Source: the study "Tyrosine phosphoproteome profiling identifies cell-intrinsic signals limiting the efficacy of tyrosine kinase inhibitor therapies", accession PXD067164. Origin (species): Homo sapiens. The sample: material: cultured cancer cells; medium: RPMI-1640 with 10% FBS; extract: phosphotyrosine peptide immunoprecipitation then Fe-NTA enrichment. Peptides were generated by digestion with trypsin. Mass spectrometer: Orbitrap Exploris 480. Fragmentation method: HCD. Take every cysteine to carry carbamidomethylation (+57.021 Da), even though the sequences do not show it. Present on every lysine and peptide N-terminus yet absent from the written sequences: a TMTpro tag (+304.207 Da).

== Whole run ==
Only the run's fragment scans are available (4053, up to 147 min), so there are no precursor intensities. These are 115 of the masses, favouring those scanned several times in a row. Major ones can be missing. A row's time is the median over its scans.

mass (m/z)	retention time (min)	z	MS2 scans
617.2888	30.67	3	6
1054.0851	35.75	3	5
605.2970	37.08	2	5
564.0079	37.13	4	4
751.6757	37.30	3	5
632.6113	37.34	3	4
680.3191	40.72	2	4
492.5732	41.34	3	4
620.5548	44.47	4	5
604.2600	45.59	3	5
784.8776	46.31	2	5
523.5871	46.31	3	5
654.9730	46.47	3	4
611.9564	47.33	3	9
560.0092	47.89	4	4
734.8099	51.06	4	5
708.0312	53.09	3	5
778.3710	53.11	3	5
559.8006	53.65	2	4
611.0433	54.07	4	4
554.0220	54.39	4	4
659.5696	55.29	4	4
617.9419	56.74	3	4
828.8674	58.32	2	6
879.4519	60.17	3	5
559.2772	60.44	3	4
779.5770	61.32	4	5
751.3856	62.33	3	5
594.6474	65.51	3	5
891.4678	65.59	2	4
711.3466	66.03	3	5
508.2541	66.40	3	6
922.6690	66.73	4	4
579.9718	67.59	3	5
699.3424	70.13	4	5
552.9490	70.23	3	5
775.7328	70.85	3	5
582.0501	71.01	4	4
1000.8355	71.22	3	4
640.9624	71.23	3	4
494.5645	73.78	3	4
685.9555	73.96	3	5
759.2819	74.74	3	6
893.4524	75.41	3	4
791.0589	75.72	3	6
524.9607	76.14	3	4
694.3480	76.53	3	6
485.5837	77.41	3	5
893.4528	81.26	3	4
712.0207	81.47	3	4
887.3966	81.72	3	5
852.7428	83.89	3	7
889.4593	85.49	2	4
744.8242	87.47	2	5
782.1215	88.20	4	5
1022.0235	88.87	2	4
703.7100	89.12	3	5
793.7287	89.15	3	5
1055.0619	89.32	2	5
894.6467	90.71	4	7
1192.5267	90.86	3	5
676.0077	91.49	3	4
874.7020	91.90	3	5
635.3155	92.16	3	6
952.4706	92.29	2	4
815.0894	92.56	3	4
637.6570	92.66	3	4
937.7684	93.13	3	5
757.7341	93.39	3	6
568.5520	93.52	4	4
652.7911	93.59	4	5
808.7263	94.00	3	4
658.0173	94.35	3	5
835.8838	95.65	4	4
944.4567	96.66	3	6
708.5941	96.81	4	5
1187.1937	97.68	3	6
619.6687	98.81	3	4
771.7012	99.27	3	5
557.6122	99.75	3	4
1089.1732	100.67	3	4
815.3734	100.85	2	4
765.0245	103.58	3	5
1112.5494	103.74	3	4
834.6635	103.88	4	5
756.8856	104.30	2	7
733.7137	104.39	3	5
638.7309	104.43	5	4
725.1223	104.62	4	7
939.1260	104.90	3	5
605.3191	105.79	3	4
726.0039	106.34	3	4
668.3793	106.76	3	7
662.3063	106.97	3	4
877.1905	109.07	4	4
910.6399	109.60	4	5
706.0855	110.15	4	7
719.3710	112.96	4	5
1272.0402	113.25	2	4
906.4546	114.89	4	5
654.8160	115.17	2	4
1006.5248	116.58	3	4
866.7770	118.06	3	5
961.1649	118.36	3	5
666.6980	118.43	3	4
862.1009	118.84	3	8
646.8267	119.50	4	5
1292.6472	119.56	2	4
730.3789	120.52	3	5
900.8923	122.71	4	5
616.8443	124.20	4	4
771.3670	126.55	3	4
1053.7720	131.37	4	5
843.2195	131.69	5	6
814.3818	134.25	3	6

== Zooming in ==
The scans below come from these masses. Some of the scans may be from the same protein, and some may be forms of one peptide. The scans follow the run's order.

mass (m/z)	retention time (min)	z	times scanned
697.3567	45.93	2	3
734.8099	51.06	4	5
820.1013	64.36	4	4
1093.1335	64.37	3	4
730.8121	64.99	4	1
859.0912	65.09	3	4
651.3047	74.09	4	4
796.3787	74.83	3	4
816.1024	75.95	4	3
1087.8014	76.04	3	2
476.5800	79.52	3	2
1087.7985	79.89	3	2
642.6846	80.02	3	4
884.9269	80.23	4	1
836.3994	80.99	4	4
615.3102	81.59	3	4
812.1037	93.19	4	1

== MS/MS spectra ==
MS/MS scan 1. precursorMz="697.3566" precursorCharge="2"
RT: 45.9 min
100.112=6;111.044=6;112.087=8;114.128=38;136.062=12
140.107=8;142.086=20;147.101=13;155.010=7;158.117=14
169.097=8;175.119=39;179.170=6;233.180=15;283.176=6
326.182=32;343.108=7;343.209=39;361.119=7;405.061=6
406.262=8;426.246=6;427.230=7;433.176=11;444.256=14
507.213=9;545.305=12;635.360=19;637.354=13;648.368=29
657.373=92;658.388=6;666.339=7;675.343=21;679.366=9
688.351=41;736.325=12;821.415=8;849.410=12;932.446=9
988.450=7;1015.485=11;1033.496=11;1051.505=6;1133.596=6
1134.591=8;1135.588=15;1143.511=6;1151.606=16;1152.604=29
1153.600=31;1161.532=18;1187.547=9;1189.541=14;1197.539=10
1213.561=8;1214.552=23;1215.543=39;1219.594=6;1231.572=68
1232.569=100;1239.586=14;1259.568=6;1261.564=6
Peptide call: TY(+79.97)SLTTPAR, 99%
Protein: Insulin receptor substrate 2 (IRS2, Q9Y4H2)
Peak annotations: 112.087 R-NH3 immonium, 175.119 y1, 326.182 y3-NH3, 343.209 y3, 406.262 b1, 426.246 y4-H2O, 427.230 y4-NH3, 444.256 y4, 545.305 y5, 648.368 p-H3PO4++, 658.388 y6, 688.351 p-H2O++, 736.325 b3, 821.415 a4, 849.410 b4, 932.446 b5-H2O, 988.450 y8, 1033.496 b6-H2O, 1051.505 b6, 1219.594 b8

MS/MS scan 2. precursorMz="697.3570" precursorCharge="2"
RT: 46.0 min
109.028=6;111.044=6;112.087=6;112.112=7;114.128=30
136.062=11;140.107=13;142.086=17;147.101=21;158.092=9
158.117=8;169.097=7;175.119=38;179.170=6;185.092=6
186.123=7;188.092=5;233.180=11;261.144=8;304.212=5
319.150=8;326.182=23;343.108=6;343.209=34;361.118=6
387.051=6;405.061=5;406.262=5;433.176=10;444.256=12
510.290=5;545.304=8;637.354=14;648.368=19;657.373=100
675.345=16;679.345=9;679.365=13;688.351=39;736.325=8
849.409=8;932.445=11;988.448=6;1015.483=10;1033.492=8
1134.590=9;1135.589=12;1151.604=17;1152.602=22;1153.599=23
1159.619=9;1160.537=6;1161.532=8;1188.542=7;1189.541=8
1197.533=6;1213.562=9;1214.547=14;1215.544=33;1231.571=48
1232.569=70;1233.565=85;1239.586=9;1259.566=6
The same precursor as scan 1 and at about the same time. The peaks in common include that scan's b1, b3, b4, y1, y3, y4, y5 and y8.
Peptide call: TY(+79.97)SLTTPAR, 99%
Protein: Insulin receptor substrate 2 (IRS2, Q9Y4H2)
Peak annotations: 112.087 R-NH3 immonium, 158.092 y1-NH3, 175.119 y1, 326.182 y3-NH3, 343.209 y3, 406.262 b1, 444.256 y4, 545.304 y5, 648.368 p-H3PO4++, 688.351 p-H2O++, 736.325 b3, 849.409 b4, 932.445 b5-H2O, 988.448 y8, 1033.492 b6-H2O

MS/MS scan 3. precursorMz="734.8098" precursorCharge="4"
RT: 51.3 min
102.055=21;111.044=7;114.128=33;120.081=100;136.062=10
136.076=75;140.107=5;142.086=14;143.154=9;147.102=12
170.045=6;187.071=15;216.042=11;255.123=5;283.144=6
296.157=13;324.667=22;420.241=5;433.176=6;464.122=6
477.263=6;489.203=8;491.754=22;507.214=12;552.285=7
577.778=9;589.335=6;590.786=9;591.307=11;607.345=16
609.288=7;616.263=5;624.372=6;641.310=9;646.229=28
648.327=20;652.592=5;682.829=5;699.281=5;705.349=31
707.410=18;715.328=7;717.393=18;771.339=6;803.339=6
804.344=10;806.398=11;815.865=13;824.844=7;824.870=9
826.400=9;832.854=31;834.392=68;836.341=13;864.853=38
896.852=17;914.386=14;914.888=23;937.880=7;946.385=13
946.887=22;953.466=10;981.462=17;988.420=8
Peptide call: DGGGGGEFYGY(+79.97)M(+15.99)TM(+15.99)DRPLSHCGR, 90% / DGGGGGEFY(+79.97)GYM(+15.99)TM(+15.99)DRPLSHCGR, 5%
The peaks do not settle the modification site.
Protein: Insulin receptor substrate 2 (IRS2, Q9Y4H2)
Peak annotations for the leading candidate: 102.055 E immonium, 120.081 F immonium, 136.076 Y immonium, 216.042 Y(ph) immonium, 420.241 b1, 464.122 internal YGY(+79.97), 477.263 b2, 491.754 y8++, 591.307 b4, 616.263 y5, 648.327 b5, 652.592 y15+++, 705.349 b6, 806.398 a7, 826.400 y7, 834.392 b7, 864.853 y14-CH4SO++, 896.852 y14++, 953.466 a8, 981.462 b8

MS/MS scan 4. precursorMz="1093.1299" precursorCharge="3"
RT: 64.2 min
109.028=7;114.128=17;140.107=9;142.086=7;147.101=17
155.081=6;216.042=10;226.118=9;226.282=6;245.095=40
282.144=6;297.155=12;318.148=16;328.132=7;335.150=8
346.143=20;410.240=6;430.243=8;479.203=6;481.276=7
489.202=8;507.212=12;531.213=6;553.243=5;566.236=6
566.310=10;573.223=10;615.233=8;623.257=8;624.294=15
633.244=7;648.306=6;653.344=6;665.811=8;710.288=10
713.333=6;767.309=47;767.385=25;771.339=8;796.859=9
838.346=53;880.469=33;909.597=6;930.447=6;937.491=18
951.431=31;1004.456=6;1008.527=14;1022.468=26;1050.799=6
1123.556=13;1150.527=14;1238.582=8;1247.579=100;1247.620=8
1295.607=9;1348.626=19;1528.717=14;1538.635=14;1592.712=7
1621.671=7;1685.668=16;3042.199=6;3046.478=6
Peptide call: SSSSNLGADDGY(+79.97)M(+15.99)PM(+15.99)TPGAALAGSGSGSCR, 99%
Protein: Insulin receptor substrate 2 (IRS2, Q9Y4H2)
Peak annotations: 155.081 internal PG, 216.042 Y(ph) immonium, 226.118 internal PGA, 245.095 internal M(+15.99)P, 297.155 internal PGAA, 328.132 internal PM(+15.99)T-H2O, 335.150 y2, 346.143 internal PM(+15.99)T, 410.240 internal PGAAL, 479.203 y4, 481.276 internal PGAALA, 566.236 y5, 566.310 b3, 623.257 y6, 624.294 y14++, 653.344 b4, 665.811 y15-H2O++, 710.288 y7, 767.309 y8, 767.385 b5, 796.859 y17++, 838.346 y9, 880.469 b6, 937.491 b7, 951.431 y10, 1004.456 y11-H2O, 1008.527 b8, 1022.468 y11, 1123.556 b9, 1150.527 y13, 1238.582 b10, 1247.579 y14, 1295.607 b11, 1348.626 y15, 1528.717 y17-CH4SO, 1538.635 b12, 1592.712 y17, 1621.671 b13-CH4SO, 1685.668 b13

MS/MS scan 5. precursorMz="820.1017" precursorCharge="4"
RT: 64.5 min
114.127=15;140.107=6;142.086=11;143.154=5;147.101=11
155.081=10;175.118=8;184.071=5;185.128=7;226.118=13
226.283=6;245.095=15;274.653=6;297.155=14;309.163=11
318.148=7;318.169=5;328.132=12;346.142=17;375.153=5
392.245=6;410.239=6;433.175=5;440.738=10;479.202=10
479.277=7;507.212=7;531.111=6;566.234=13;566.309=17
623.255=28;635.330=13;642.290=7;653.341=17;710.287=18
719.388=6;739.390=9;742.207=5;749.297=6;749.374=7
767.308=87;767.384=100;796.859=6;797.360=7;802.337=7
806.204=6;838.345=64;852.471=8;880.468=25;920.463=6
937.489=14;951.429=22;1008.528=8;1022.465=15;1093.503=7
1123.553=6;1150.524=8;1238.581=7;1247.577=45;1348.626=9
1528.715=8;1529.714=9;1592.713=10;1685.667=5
The same neutral mass as scan 4, in a different charge state and at about the same time. The peaks in common include scan 4's y9, y10, y11, y13, y14, y15, y17 and y17++.
Peptide call: SSSSNLGADDGY(+79.97)M(+15.99)PM(+15.99)TPGAALAGSGSGSCR, 98%
Protein: Insulin receptor substrate 2 (IRS2, Q9Y4H2)
Peak annotations: 155.081 internal PG, 175.118 y1, 185.128 internal AL, 226.118 internal PGA, 245.095 internal M(+15.99)P, 297.155 internal PGAA, 328.132 internal PM(+15.99)T-H2O, 346.142 internal PM(+15.99)T, 375.153 y8-H2O++, 392.245 b1, 410.239 internal PGAAL, 479.202 y4, 479.277 b2, 531.111 internal DDGY(+79.97), 566.234 y5, 566.309 b3, 623.255 y6, 635.330 b4-H2O, 653.341 b4, 710.287 y7, 739.390 a5, 749.297 y8-H2O, 749.374 b5-H2O, 767.308 y8, 767.384 b5, 796.859 y17++, 797.360 y17++ iso1, 838.345 y9, 852.471 a6, 880.468 b6, 920.463 b7-NH3, 937.489 b7, 951.429 y10, 1008.528 b8, 1022.465 y11, 1093.503 y12, 1123.553 b9, 1150.524 y13, 1238.581 b10, 1247.577 y14, 1348.626 y15, 1528.715 y17-CH4SO, 1529.714 y17-CH4SO iso1, 1592.713 y17, 1685.667 b13

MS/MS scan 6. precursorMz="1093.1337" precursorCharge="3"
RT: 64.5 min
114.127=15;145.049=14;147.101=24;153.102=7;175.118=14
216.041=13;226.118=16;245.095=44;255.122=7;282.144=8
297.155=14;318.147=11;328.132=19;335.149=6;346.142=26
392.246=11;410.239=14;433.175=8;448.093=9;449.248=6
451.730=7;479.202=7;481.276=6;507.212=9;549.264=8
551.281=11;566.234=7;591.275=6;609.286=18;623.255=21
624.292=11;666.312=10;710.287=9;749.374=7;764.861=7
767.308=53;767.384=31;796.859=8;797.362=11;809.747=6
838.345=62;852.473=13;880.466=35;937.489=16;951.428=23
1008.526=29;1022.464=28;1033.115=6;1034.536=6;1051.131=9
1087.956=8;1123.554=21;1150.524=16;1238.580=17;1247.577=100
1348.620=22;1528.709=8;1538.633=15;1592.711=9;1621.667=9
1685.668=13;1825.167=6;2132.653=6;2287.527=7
Same neutral mass as scan 5, in a different charge state and at about the same time. The peaks in common include scan 5's y9, y10, y11, y13, y14, y15, y17 and y17++.
Peptide call: SSSSNLGADDGY(+79.97)M(+15.99)PM(+15.99)TPGAALAGSGSGSCR, 99%
Protein: Insulin receptor substrate 2 (IRS2, Q9Y4H2)
Peak annotations: 175.118 y1, 216.041 Y(ph) immonium, 226.118 internal PGA, 245.095 internal M(+15.99)P, 297.155 internal PGAA, 328.132 internal PM(+15.99)T-H2O, 335.149 y2, 346.142 internal PM(+15.99)T, 392.246 b1, 410.239 internal PGAAL, 448.093 internal GY(+79.97)M(+15.99), 479.202 y4, 481.276 internal PGAALA, 566.234 y5, 623.255 y6, 624.292 y14++, 710.287 y7, 749.374 b5-H2O, 764.861 y17-CH4SO++, 767.308 y8, 767.384 b5, 796.859 y17++, 797.362 y17++ iso1, 838.345 y9, 852.473 a6, 880.466 b6, 937.489 b7, 951.428 y10, 1008.526 b8, 1022.464 y11, 1123.554 b9, 1150.524 y13, 1238.580 b10, 1247.577 y14, 1348.620 y15, 1528.709 y17-CH4SO, 1538.633 b12, 1592.711 y17, 1621.667 b13-CH4SO, 1685.668 b13

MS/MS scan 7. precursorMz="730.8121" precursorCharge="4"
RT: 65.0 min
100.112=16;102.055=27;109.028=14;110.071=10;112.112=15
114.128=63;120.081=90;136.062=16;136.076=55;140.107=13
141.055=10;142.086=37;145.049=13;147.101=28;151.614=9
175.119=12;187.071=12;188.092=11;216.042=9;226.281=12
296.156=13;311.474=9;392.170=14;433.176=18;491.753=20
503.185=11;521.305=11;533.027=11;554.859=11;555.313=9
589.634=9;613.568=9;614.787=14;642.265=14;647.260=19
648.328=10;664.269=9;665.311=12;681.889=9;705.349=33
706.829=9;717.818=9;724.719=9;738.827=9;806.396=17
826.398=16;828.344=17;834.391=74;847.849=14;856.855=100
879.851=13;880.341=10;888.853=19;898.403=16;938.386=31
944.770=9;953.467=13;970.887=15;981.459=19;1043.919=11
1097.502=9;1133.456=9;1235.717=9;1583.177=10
Compared with scan 3, the neutral mass is about 15.99 Da lighter. The peaks in common include scan 3's b5, b6, b7, b8, y7 and y8++. Shifted by that mass, divided by the ion's charge: scan 3's y14++ to 888.853, y15+++ to 647.260.
Peptide call: DGGGGGEFYGY(+79.97)M(+15.99)TMDRPLSHCGR, 85% / DGGGGGEFY(+79.97)GYM(+15.99)TMDRPLSHCGR, 10%
The peaks do not settle the modification site.
Protein: Insulin receptor substrate 2 (IRS2, Q9Y4H2)
Peak annotations for the leading candidate: 102.055 E immonium, 110.071 H immonium, 120.081 F immonium, 136.076 Y immonium, 175.119 y1, 216.042 Y(ph) immonium, 392.170 y3, 491.753 y8++, 614.787 y10++, 647.260 y15+++, 648.328 b5, 665.311 y11++, 705.349 b6, 706.829 y12-CH4SO++, 738.827 y12++, 806.396 a7, 826.398 y7, 834.391 b7, 856.855 y14-CH4SO++, 879.851 y14-H2O++, 880.341 y14-NH3++, 888.853 y14++, 953.467 a8, 981.459 b8, 1043.919 y16++

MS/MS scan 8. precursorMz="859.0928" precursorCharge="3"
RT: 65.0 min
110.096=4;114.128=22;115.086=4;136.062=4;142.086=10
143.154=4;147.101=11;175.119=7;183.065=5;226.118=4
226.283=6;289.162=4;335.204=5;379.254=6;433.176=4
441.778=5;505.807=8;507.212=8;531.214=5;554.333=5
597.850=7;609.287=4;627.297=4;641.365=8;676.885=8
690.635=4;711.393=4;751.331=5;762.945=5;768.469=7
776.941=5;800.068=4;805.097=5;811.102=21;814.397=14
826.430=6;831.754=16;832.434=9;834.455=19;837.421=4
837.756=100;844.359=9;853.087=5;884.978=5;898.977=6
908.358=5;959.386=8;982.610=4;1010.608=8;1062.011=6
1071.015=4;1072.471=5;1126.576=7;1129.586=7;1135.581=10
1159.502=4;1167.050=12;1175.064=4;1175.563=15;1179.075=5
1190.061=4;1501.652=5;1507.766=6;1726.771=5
Peptide call: QRPVPQPSSASLDEY(+79.97)TLM(+15.99)R, 98%
Protein: Insulin receptor substrate 2 (IRS2, Q9Y4H2)
Peak annotations: 175.119 y1, 335.204 b3-NH3++, 441.778 b5++, 505.807 b6++, 554.333 b7++, 597.850 b8++, 641.365 b9++, 676.885 b10++, 711.393 b11-H2O++, 768.469 b4-NH3, 776.941 b12++, 826.430 p-H3PO4+++, 834.455 b13++, 837.756 p-CH4SO+++, 844.359 y6-CH4SO, 853.087 p-H2O+++, 898.977 b14++, 908.358 y6, 959.386 y7-CH4SO, 982.610 a6, 1010.608 b6, 1062.011 b16-H2O++, 1071.015 b16++, 1072.471 y8-CH4SO, 1159.502 y9-CH4SO, 1501.652 y13-CH4SO, 1726.771 y15-CH4SO

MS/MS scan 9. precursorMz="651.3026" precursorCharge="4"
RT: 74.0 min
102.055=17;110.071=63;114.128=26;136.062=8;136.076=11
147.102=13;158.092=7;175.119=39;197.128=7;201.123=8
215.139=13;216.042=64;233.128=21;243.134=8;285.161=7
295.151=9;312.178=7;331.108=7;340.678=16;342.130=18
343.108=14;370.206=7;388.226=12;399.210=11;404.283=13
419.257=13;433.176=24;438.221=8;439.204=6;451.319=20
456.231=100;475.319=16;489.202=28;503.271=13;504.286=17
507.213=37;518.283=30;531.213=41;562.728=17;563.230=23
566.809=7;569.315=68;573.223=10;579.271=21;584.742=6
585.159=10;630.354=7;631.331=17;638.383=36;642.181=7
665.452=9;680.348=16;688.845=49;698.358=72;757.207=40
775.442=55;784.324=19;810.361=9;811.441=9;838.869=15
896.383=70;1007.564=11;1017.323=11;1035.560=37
Peptide call: VAYHPYPEDY(+79.97)GDIEIGSHR, 99%
Protein: Insulin receptor substrate 2 (IRS2, Q9Y4H2)
Peak annotations: 102.055 E immonium, 110.071 H immonium, 136.076 Y immonium, 158.092 y1-NH3, 175.119 y1, 215.139 internal IE-CO, 216.042 Y(ph) immonium, 243.134 internal IE, 285.161 y5++, 295.151 y2-NH3, 312.178 y2, 340.678 y6-H2O++, 342.130 internal PED, 388.226 b4++, 399.210 y3, 404.283 b1, 438.221 y4-H2O, 439.204 y4-NH3, 456.231 y4, 475.319 b2, 518.283 b6++, 566.809 b7++, 569.315 y5, 585.159 internal PEDY(+79.97), 631.331 b8++, 638.383 b3, 642.181 internal PEDY(+79.97)G, 680.348 y6-H2O, 688.845 b9++, 698.358 y6, 757.207 internal PEDY(+79.97)GD, 775.442 b4, 784.324 y13++, 810.361 b10++, 811.441 y7, 838.869 b11++, 896.383 b12++, 1007.564 a6, 1035.560 b6

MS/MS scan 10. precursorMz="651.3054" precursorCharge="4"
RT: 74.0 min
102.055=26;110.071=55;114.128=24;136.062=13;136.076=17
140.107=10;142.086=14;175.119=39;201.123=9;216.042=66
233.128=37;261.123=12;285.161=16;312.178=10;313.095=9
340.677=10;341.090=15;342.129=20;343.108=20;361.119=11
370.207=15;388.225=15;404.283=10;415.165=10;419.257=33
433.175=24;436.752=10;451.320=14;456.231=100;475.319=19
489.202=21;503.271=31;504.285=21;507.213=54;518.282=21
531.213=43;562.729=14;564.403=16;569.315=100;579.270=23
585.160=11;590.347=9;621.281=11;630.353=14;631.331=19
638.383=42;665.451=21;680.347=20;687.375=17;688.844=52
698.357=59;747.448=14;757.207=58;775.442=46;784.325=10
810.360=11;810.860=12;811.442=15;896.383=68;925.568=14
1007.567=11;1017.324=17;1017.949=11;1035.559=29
The same precursor as scan 9 and at about the same time. Recurring here: that scan's y1, y2, y4, y5, y5++, y6, y7 and y13++.
Peptide call: VAYHPYPEDY(+79.97)GDIEIGSHR, 99%
Protein: Insulin receptor substrate 2 (IRS2, Q9Y4H2)
Peak annotations: 102.055 E immonium, 110.071 H immonium, 136.076 Y immonium, 175.119 y1, 216.042 Y(ph) immonium, 233.128 internal PY-CO, 261.123 internal PY, 285.161 y5++, 312.178 y2, 340.677 y6-H2O++, 342.129 internal PED, 388.225 b4++, 404.283 b1, 436.752 b5++, 456.231 y4, 475.319 b2, 518.282 b6++, 569.315 y5, 585.160 internal PEDY(+79.97), 631.331 b8++, 638.383 b3, 680.347 y6-H2O, 688.844 b9++, 698.357 y6, 747.448 a4, 757.207 internal PEDY(+79.97)GD, 775.442 b4, 784.325 y13++, 810.360 b10++, 810.860 b10++ iso1, 811.442 y7, 896.383 b12++, 1007.567 a6, 1035.559 b6

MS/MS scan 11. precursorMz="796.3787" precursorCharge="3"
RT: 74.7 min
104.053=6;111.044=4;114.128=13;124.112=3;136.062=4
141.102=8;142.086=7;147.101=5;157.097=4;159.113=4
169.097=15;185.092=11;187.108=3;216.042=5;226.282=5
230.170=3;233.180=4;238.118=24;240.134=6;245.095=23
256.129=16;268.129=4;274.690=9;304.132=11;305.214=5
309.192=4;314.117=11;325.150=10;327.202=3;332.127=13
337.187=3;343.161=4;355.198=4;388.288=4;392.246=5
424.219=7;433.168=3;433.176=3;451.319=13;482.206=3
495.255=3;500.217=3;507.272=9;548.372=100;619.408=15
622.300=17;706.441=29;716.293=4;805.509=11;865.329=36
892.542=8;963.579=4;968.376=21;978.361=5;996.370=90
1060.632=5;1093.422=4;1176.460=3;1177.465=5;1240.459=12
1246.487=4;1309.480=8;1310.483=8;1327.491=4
Peptide call: SDDY(+79.97)MPM(+15.99)SPASVSAPK, 99%
Protein: Insulin receptor substrate 2 (IRS2, Q9Y4H2)
Peak annotations: 104.053 M immonium, 141.102 internal PA-CO, 157.097 internal SP-CO, 159.113 internal SV-CO, 169.097 internal PA, 185.092 internal SP, 187.108 internal SV, 216.042 Y(ph) immonium, 238.118 internal SPA-H2O, 245.095 internal PM(+15.99), 256.129 internal SPA, 274.690 y2++, 305.214 tag ion, 314.117 internal PM(+15.99)S-H2O, 332.127 internal PM(+15.99)S, 343.161 internal SPAS, 355.198 internal PASV, 392.246 b1, 451.319 y1, 500.217 internal PM(+15.99)SPA, 507.272 b2, 548.372 y2, 619.408 y3, 622.300 b3, 706.441 y4, 805.509 y5, 865.329 b4, 892.542 y6, 963.579 y7, 968.376 a5, 978.361 b5-H2O, 996.370 b5, 1060.632 y8, 1093.422 b6, 1176.460 b7-CH4SO, 1240.459 b7, 1309.480 b8-H2O, 1310.483 b8-H2O iso1, 1327.491 b8

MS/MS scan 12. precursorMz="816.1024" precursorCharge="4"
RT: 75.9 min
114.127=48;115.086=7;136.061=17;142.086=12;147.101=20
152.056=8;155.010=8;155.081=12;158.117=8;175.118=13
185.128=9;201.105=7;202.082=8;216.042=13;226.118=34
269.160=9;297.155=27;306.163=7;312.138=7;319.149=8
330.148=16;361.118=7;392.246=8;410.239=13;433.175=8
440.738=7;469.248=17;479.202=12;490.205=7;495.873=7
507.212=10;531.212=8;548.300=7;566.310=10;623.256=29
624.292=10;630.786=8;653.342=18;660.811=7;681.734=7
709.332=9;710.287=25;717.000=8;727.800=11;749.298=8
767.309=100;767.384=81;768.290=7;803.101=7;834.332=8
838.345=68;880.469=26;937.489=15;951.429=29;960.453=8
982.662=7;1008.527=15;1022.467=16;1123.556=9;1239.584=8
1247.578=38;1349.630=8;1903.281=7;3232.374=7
Peptide call: SSSSNLGADDGY(+79.97)M(+15.99)PMTPGAALAGSGSGSCR, 40% / SSSSNLGADDGY(+79.97)MPM(+15.99)TPGAALAGSGSGSCR, 30% / SSSSNLGADDGYM(+15.99)PMT(+79.97)PGAALAGSGSGSCR, 25%
The peaks do not settle the modification site.
Protein: Insulin receptor substrate 2 (IRS2, Q9Y4H2)
Peak annotations for the leading candidate: 155.081 internal PG, 175.118 y1, 185.128 internal AL, 202.082 internal SN, 216.042 Y(ph) immonium, 226.118 internal PGA, 297.155 internal PGAA, 312.138 internal PMT-H2O, 330.148 internal PMT, 392.246 b1, 410.239 internal PGAAL, 479.202 y4, 548.300 b3-H2O, 566.310 b3, 623.256 y6, 624.292 y14++, 653.342 b4, 710.287 y7, 749.298 y8-H2O, 767.309 y8, 767.384 b5, 838.345 y9, 880.469 b6, 937.489 b7, 951.429 y10, 1008.527 b8, 1022.467 y11, 1123.556 b9, 1247.578 y14

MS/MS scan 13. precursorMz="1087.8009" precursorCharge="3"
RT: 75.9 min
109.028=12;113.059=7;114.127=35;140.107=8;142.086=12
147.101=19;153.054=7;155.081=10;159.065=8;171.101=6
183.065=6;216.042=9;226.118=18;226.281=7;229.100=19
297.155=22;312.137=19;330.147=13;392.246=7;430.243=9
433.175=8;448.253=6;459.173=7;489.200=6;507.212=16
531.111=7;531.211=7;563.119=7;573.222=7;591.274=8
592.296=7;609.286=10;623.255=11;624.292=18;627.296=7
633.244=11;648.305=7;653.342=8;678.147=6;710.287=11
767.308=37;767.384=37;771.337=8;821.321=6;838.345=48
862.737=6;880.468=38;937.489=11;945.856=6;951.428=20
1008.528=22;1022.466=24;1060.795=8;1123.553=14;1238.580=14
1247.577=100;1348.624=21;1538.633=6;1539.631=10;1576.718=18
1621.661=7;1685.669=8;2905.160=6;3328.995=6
Against scan 4, the neutral mass is about 15.99 Da lighter. Shared peaks include scan 4's y7, y8, y9, y10, y11, y14, y14++ and y15. Moved by the same mass: scan 4's y17 to 1576.718.
Peptide call: SSSSNLGADDGY(+79.97)M(+15.99)PMTPGAALAGSGSGSCR, 98%
Protein: Insulin receptor substrate 2 (IRS2, Q9Y4H2)
Peak annotations: 155.081 internal PG, 216.042 Y(ph) immonium, 226.118 internal PGA, 229.100 internal PM, 297.155 internal PGAA, 312.137 internal PMT-H2O, 330.147 internal PMT, 392.246 b1, 531.111 internal DDGY(+79.97), 563.119 internal DGY(+79.97)M(+15.99), 623.255 y6, 624.292 y14++, 653.342 b4, 710.287 y7, 767.308 y8, 767.384 b5, 821.321 y9-NH3, 838.345 y9, 880.468 b6, 937.489 b7, 951.428 y10, 1008.528 b8, 1022.466 y11, 1123.553 b9, 1238.580 b10, 1247.577 y14, 1348.624 y15, 1538.633 b12, 1539.631 b12 iso1, 1576.718 y17, 1621.661 b13-CH4SO, 1685.669 b13

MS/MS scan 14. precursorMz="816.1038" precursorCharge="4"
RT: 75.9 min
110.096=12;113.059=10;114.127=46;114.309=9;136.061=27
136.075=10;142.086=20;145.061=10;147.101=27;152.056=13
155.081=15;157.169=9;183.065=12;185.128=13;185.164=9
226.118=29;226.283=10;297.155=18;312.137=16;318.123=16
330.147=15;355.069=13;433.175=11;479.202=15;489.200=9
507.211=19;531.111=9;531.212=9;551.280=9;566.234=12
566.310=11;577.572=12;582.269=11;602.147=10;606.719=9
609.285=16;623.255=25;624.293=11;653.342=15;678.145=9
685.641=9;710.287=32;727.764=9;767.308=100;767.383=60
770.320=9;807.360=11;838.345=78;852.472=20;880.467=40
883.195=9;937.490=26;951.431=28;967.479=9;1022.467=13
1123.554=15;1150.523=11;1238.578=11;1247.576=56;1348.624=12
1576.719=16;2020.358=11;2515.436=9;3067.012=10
Same neutral mass as scan 13, at another charge and at about the same time. Recurring here: that scan's y8, y9, y10, y11, y14, y14++, y15 and y17.
Peptide call: SSSSNLGADDGY(+79.97)M(+15.99)PMTPGAALAGSGSGSCR, 90% / SSSSNLGADDGY(+79.97)MPM(+15.99)TPGAALAGSGSGSCR, 5%
The peaks do not settle the modification site.
Protein: Insulin receptor substrate 2 (IRS2, Q9Y4H2)
Peak annotations for the leading candidate: 136.075 Y immonium, 145.061 internal GS, 155.081 internal PG, 185.128 internal AL, 226.118 internal PGA, 297.155 internal PGAA, 312.137 internal PMT-H2O, 318.123 y2-NH3, 330.147 internal PMT, 479.202 y4, 531.111 internal DDGY(+79.97), 566.234 y5, 566.310 b3, 623.255 y6, 624.293 y14++, 653.342 b4, 710.287 y7, 767.308 y8, 767.383 b5, 838.345 y9, 852.472 a6, 880.467 b6, 937.490 b7, 951.431 y10, 1022.467 y11, 1123.554 b9, 1150.523 y13, 1238.578 b10, 1247.576 y14, 1348.624 y15, 1576.719 y17

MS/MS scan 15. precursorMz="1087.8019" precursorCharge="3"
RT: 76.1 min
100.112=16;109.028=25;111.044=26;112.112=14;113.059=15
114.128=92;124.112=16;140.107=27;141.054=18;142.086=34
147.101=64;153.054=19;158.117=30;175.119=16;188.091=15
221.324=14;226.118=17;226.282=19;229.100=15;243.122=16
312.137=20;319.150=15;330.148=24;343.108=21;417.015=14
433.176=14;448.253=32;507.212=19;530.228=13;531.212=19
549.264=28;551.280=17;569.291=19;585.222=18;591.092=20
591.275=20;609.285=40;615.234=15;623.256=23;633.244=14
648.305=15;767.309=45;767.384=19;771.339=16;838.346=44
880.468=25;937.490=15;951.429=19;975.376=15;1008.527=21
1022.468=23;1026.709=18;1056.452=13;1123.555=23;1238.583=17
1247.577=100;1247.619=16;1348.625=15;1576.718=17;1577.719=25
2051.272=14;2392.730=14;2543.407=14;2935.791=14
The same neutral mass as scan 14, in a different charge state and at about the same time. The peaks in common include that scan's y6, y8, y9, y10, y11, y14, y15 and y17.
Peptide call: SSSSNLGADDGY(+79.97)M(+15.99)PMTPGAALAGSGSGSCR, 90% / SSSSNLGADDGY(+79.97)MPM(+15.99)TPGAALAGSGSGSCR, 5%
The peaks do not settle the modification site.
Protein: Insulin receptor substrate 2 (IRS2, Q9Y4H2)
Peak annotations for the leading candidate: 175.119 y1, 226.118 internal PGA, 312.137 internal PMT-H2O, 330.148 internal PMT, 623.256 y6, 767.309 y8, 767.384 b5, 838.346 y9, 880.468 b6, 937.490 b7, 951.429 y10, 975.376 y19-NH3++, 1008.527 b8, 1022.468 y11, 1123.555 b9, 1238.583 b10, 1247.577 y14, 1348.625 y15, 1576.718 y17, 1577.719 y17 iso1

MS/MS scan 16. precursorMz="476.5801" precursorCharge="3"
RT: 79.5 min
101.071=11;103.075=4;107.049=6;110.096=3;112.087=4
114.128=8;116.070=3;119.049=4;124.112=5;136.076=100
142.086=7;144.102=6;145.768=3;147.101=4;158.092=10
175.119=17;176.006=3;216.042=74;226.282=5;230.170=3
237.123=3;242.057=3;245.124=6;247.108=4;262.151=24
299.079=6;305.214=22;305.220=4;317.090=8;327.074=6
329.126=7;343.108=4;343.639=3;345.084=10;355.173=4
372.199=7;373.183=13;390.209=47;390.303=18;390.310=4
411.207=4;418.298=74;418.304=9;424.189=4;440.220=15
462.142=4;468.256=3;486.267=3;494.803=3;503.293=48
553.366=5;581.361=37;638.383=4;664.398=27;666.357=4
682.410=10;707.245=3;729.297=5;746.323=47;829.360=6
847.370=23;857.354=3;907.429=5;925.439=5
Peptide call: LYTY(+79.97)IQSR, 99%
Protein: Dual specificity tyrosine-phosphorylation-regulated kinase 3 (DYRK3, O43781)
Peak annotations: 101.071 Q immonium, 112.087 R-NH3 immonium, 136.076 Y immonium, 158.092 y1-NH3, 175.119 y1, 216.042 Y(ph) immonium, 245.124 y2-NH3, 262.151 y2, 305.214 tag ion, 317.090 internal TY(+79.97)-CO, 327.074 internal TY(+79.97)-H2O, 345.084 internal TY(+79.97), 372.199 y3-H2O, 373.183 y3-NH3, 390.209 y3, 390.303 a1, 418.298 b1, 424.189 y6++, 486.267 y4-NH3, 503.293 y4, 553.366 a2, 581.361 b2, 664.398 b3-H2O, 682.410 b3, 729.297 y5-NH3, 746.323 y5, 829.360 y6-H2O, 847.370 y6, 907.429 b4-H2O, 925.439 b4

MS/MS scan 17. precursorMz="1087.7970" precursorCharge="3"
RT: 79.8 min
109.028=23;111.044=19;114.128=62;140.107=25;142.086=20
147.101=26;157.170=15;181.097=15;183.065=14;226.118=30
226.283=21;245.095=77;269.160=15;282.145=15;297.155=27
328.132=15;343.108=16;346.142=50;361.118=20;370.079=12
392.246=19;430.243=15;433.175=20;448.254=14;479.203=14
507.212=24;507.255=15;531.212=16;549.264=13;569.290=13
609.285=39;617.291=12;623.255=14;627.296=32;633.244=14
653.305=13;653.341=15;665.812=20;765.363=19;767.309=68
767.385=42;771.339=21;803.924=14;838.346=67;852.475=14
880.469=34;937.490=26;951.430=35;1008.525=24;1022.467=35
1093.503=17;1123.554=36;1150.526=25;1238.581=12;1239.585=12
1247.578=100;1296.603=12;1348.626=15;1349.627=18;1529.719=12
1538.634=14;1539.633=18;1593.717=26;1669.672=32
Same precursor as scan 13, but 4 min later. A modification may sit on another residue here, which would move the fragments between the two sites. Shared peaks include that scan's b12, y6, y8, y9, y10, y11, y14 and y15.
Peptide call: SSSSNLGADDGY(+79.97)MPM(+15.99)TPGAALAGSGSGSCR, 85% / SSSSNLGADDGY(+79.97)M(+15.99)PMTPGAALAGSGSGSCR, 15%
The peaks do not settle the modification site.
Protein: Insulin receptor substrate 2 (IRS2, Q9Y4H2)
Peak annotations for the leading candidate: 226.118 internal PGA, 245.095 internal PM(+15.99), 297.155 internal PGAA, 328.132 internal PM(+15.99)T-H2O, 346.142 internal PM(+15.99)T, 392.246 b1, 479.203 y4, 623.255 y6, 653.341 b4, 665.812 y15-H2O++, 767.309 y8, 767.385 b5, 838.346 y9, 852.475 a6, 880.469 b6, 937.490 b7, 951.430 y10, 1008.525 b8, 1022.467 y11, 1093.503 y12, 1123.554 b9, 1150.526 y13, 1238.581 b10, 1239.585 b10 iso1, 1247.578 y14, 1348.626 y15, 1349.627 y15 iso1, 1538.634 b12, 1539.633 b12 iso1, 1669.672 b13

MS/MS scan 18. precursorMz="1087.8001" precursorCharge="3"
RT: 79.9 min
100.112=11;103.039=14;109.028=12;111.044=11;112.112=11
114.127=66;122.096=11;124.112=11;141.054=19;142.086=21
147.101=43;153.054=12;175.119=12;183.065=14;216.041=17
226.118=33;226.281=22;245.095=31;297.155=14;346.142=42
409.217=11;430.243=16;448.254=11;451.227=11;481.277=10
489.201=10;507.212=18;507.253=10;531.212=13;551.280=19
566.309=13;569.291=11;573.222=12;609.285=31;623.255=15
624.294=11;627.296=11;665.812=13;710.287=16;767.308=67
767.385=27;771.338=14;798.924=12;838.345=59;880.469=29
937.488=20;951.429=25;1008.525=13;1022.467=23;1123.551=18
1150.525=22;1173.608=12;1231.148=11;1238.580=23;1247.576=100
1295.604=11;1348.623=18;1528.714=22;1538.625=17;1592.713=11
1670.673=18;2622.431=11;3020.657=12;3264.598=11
Same precursor as scan 13, but 4 min later. A modification may sit on another residue here, which would move the fragments between the two sites. Recurring here: that scan's y7, y8, y9, y10, y11, y14, y14++ and y15.
Peptide call: SSSSNLGADDGY(+79.97)MPM(+15.99)TPGAALAGSGSGSCR, 90% / SSSSNLGADDGY(+79.97)M(+15.99)PMTPGAALAGSGSGSCR, 5%
The peaks do not settle the modification site.
Protein: Insulin receptor substrate 2 (IRS2, Q9Y4H2)
Peak annotations for the leading candidate: 175.119 y1, 216.041 Y(ph) immonium, 226.118 internal PGA, 245.095 internal PM(+15.99), 297.155 internal PGAA, 346.142 internal PM(+15.99)T, 481.277 internal PGAALA, 566.309 b3, 623.255 y6, 624.294 y14++, 665.812 y15-H2O++, 710.287 y7, 767.308 y8, 767.385 b5, 838.345 y9, 880.469 b6, 937.488 b7, 951.429 y10, 1008.525 b8, 1022.467 y11, 1123.551 b9, 1150.525 y13, 1238.580 b10, 1247.576 y14, 1295.604 b11, 1348.623 y15, 1528.714 y17-CH4SO, 1538.625 b12, 1592.713 y17

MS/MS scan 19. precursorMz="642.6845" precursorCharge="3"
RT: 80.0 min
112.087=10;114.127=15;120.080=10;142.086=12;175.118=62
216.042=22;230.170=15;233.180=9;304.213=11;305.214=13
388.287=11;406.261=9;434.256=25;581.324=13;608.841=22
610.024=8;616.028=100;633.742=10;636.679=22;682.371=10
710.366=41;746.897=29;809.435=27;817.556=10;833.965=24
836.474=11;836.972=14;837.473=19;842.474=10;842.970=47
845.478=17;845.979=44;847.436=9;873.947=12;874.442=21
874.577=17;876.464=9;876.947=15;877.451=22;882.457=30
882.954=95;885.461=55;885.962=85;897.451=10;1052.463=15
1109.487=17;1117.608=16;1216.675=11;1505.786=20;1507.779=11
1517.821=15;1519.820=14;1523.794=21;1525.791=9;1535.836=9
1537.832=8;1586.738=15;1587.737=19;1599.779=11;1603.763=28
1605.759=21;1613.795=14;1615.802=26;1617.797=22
Peptide call: EFEVY(+79.97)GPIKR, 99%
Protein: U1 small nuclear ribonucleoprotein 70 kDa (SNRNP70, P08621)
Peak annotations: 112.087 R-NH3 immonium, 120.080 F immonium, 175.118 y1, 216.042 Y(ph) immonium, 304.213 y2++, 305.214 tag ion, 406.261 a1, 434.256 b1, 581.324 b2, 608.841 y7++, 610.024 p-H3PO4+++, 636.679 p-H2O+++, 682.371 a3, 710.366 b3, 746.897 y9++, 809.435 b4, 817.556 y4, 874.577 y5, 876.464 b9++, 1052.463 b5, 1109.487 b6, 1117.608 y6, 1216.675 y7

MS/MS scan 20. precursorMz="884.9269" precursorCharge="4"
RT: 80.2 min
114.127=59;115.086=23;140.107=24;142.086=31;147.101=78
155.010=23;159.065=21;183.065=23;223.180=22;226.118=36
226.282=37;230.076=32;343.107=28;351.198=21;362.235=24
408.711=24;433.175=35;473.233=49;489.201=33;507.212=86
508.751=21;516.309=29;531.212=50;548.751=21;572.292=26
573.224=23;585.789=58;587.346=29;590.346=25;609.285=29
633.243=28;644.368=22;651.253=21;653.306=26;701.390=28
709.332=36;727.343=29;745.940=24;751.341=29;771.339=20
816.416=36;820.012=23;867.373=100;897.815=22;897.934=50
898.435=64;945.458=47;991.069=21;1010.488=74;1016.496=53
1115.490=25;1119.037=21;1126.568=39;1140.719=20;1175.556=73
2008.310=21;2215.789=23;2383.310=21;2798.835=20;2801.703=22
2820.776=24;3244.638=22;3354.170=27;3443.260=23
Peptide call: GPGAGGDEATAGGGSAPQPPRLEYY(+79.97)ESEK, 60% / GPGAGGDEATAGGGSAPQPPRLEY(+79.97)YESEK, 25%
The peaks do not settle the modification site.
Protein: Insulin receptor substrate 2 (IRS2, Q9Y4H2)
Peak annotations for the leading candidate: 362.235 b1, 516.309 b3, 587.346 b4, 644.368 b5, 701.390 b6, 816.416 b7, 897.934 y11++, 898.435 y11++ iso1, 945.458 b8, 1010.488 y13++, 1016.496 b9

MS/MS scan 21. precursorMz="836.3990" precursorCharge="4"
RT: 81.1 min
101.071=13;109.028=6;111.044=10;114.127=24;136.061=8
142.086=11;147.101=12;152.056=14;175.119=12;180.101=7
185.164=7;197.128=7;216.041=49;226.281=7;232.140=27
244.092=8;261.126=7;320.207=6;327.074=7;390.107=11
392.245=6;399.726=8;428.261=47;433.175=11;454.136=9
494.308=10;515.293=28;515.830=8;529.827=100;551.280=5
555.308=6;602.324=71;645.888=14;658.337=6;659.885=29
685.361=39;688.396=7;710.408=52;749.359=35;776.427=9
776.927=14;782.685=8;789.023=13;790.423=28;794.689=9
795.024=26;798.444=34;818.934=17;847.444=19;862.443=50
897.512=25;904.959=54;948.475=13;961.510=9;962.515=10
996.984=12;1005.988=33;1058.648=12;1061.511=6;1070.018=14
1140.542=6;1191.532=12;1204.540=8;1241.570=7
Peptide call: SYKAPYTCGGDSDQY(+79.97)VLM(+15.99)SSPVGR, 99%
Protein: Insulin receptor substrate 2 (IRS2, Q9Y4H2)
Peak annotations: 101.071 Q immonium, 175.119 y1, 197.128 internal PV, 216.041 Y(ph) immonium, 232.140 y2, 244.092 internal DQ, 261.126 internal LM(+15.99), 390.107 internal CGGD, 392.245 b1, 428.261 y4, 494.308 b3++, 515.293 y5, 529.827 b4++, 555.308 b2, 602.324 y6, 659.885 b6++, 685.361 y7-CH4SO, 710.408 b7++, 749.359 y7, 790.423 b8++, 798.444 y8-CH4SO, 818.934 b9++, 847.444 b10++, 862.443 y8, 897.512 y9-CH4SO, 904.959 b11++, 948.475 b12++, 961.510 y9, 962.515 y9 iso1, 996.984 b13-H2O++, 1005.988 b13++, 1058.648 b4, 1061.511 b14-NH3++, 1070.018 b14++, 1140.542 y10-CH4SO, 1191.532 b15++, 1204.540 y10

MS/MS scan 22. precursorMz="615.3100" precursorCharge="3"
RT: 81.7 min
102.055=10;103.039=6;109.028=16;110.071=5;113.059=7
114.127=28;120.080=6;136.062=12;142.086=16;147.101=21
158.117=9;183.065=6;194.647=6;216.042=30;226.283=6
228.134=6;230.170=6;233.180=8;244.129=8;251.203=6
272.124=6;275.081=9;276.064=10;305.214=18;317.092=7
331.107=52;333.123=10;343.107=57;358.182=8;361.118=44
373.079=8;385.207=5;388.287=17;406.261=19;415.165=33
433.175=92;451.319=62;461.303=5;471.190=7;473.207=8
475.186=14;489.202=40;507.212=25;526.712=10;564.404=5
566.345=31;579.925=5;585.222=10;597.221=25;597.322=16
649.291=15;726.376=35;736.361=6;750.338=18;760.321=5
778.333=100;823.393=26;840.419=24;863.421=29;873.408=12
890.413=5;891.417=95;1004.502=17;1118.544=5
Peptide call: TY(+79.97)ELLNCDK, 99%
Protein: Ribosomal RNA small subunit methyltransferase NEP1 (EMG1, Q92979)
Peak annotations: 102.055 E immonium, 216.042 Y(ph) immonium, 305.214 tag ion, 406.261 b1, 451.319 y1, 566.345 y2, 649.291 b2, 726.376 y3, 750.338 a3, 760.321 b3-H2O, 778.333 b3, 823.393 y4-NH3, 840.419 y4, 863.421 a4, 873.408 b4-H2O, 891.417 b4, 1004.502 b5, 1118.544 b6

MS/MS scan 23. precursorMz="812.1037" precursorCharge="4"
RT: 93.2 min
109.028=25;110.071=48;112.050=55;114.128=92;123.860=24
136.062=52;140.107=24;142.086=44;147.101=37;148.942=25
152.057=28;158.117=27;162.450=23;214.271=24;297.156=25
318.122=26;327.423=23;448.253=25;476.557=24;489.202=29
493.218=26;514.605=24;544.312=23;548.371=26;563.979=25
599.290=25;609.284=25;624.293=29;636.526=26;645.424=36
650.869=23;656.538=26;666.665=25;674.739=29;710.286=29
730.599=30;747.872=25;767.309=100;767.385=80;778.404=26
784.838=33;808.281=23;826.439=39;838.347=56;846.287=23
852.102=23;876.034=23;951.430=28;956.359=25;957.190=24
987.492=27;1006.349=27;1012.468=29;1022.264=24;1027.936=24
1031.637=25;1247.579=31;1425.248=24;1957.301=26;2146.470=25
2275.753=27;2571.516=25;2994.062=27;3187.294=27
Compared with scan 17, this peptide measures about 15.98 Da lighter. Recurring here: scan 17's b5, y8, y9, y10 and y14.
Peptide call: SSSSNLGADDGY(+79.97)MPMTPGAALAGSGSGSCR, 60%
Protein: Insulin receptor substrate 2 (IRS2, Q9Y4H2), if the peptide is right
Peak annotations: 318.122 y2-NH3, 624.293 y14++, 710.286 y7, 767.309 y8, 767.385 b5, 838.347 y9, 951.430 y10, 1247.579 y14

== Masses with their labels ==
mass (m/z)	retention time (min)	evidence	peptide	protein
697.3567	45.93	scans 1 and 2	TY(+79.97)SLTTPAR	IRS2
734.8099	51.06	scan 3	DGGGGGEFYGY(+79.97)M(+15.99)TM(+15.99)DRPLSHCGR (site uncertain)	IRS2
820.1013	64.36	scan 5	SSSSNLGADDGY(+79.97)M(+15.99)PM(+15.99)TPGAALAGSGSGSCR	IRS2
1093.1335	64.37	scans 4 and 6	SSSSNLGADDGY(+79.97)M(+15.99)PM(+15.99)TPGAALAGSGSGSCR	IRS2
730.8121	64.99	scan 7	DGGGGGEFYGY(+79.97)M(+15.99)TMDRPLSHCGR (site uncertain)	IRS2
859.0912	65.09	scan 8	QRPVPQPSSASLDEY(+79.97)TLM(+15.99)R	IRS2
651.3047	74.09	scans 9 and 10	VAYHPYPEDY(+79.97)GDIEIGSHR	IRS2
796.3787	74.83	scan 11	SDDY(+79.97)MPM(+15.99)SPASVSAPK	IRS2
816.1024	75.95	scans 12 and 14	SSSSNLGADDGY(+79.97)M(+15.99)PMTPGAALAGSGSGSCR (site uncertain)	IRS2
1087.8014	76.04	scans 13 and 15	SSSSNLGADDGY(+79.97)M(+15.99)PMTPGAALAGSGSGSCR	IRS2
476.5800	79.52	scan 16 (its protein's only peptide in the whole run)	LYTY(+79.97)IQSR	DYRK3 (rests on one peptide)
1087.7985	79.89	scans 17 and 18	SSSSNLGADDGY(+79.97)MPM(+15.99)TPGAALAGSGSGSCR (site uncertain)	IRS2
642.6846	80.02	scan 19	EFEVY(+79.97)GPIKR	SNRNP70
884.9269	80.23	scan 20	GPGAGGDEATAGGGSAPQPPRLEYY(+79.97)ESEK (site uncertain)	IRS2
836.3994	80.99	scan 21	SYKAPYTCGGDSDQY(+79.97)VLM(+15.99)SSPVGR	IRS2
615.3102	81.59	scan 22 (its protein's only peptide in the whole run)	TY(+79.97)ELLNCDK	EMG1 (rests on one peptide)
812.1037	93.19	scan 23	SSSSNLGADDGY(+79.97)MPMTPGAALAGSGSGSCR (uncertain)	IRS2, if the peptide is right

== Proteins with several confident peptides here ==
- Scans 1, 2, 3, 4, 5, 6, 7, 8, 9, 10, 11, 12, 13, 14, 15, 17, 18, 20 and 21: 8 peptides of Insulin receptor substrate 2 (IRS2, Q9Y4H2). These scans cover residues 52-80, 532-554, 575-602, 623-687 and 809-832 of its 1338 residues. Scan 23 may belong here too.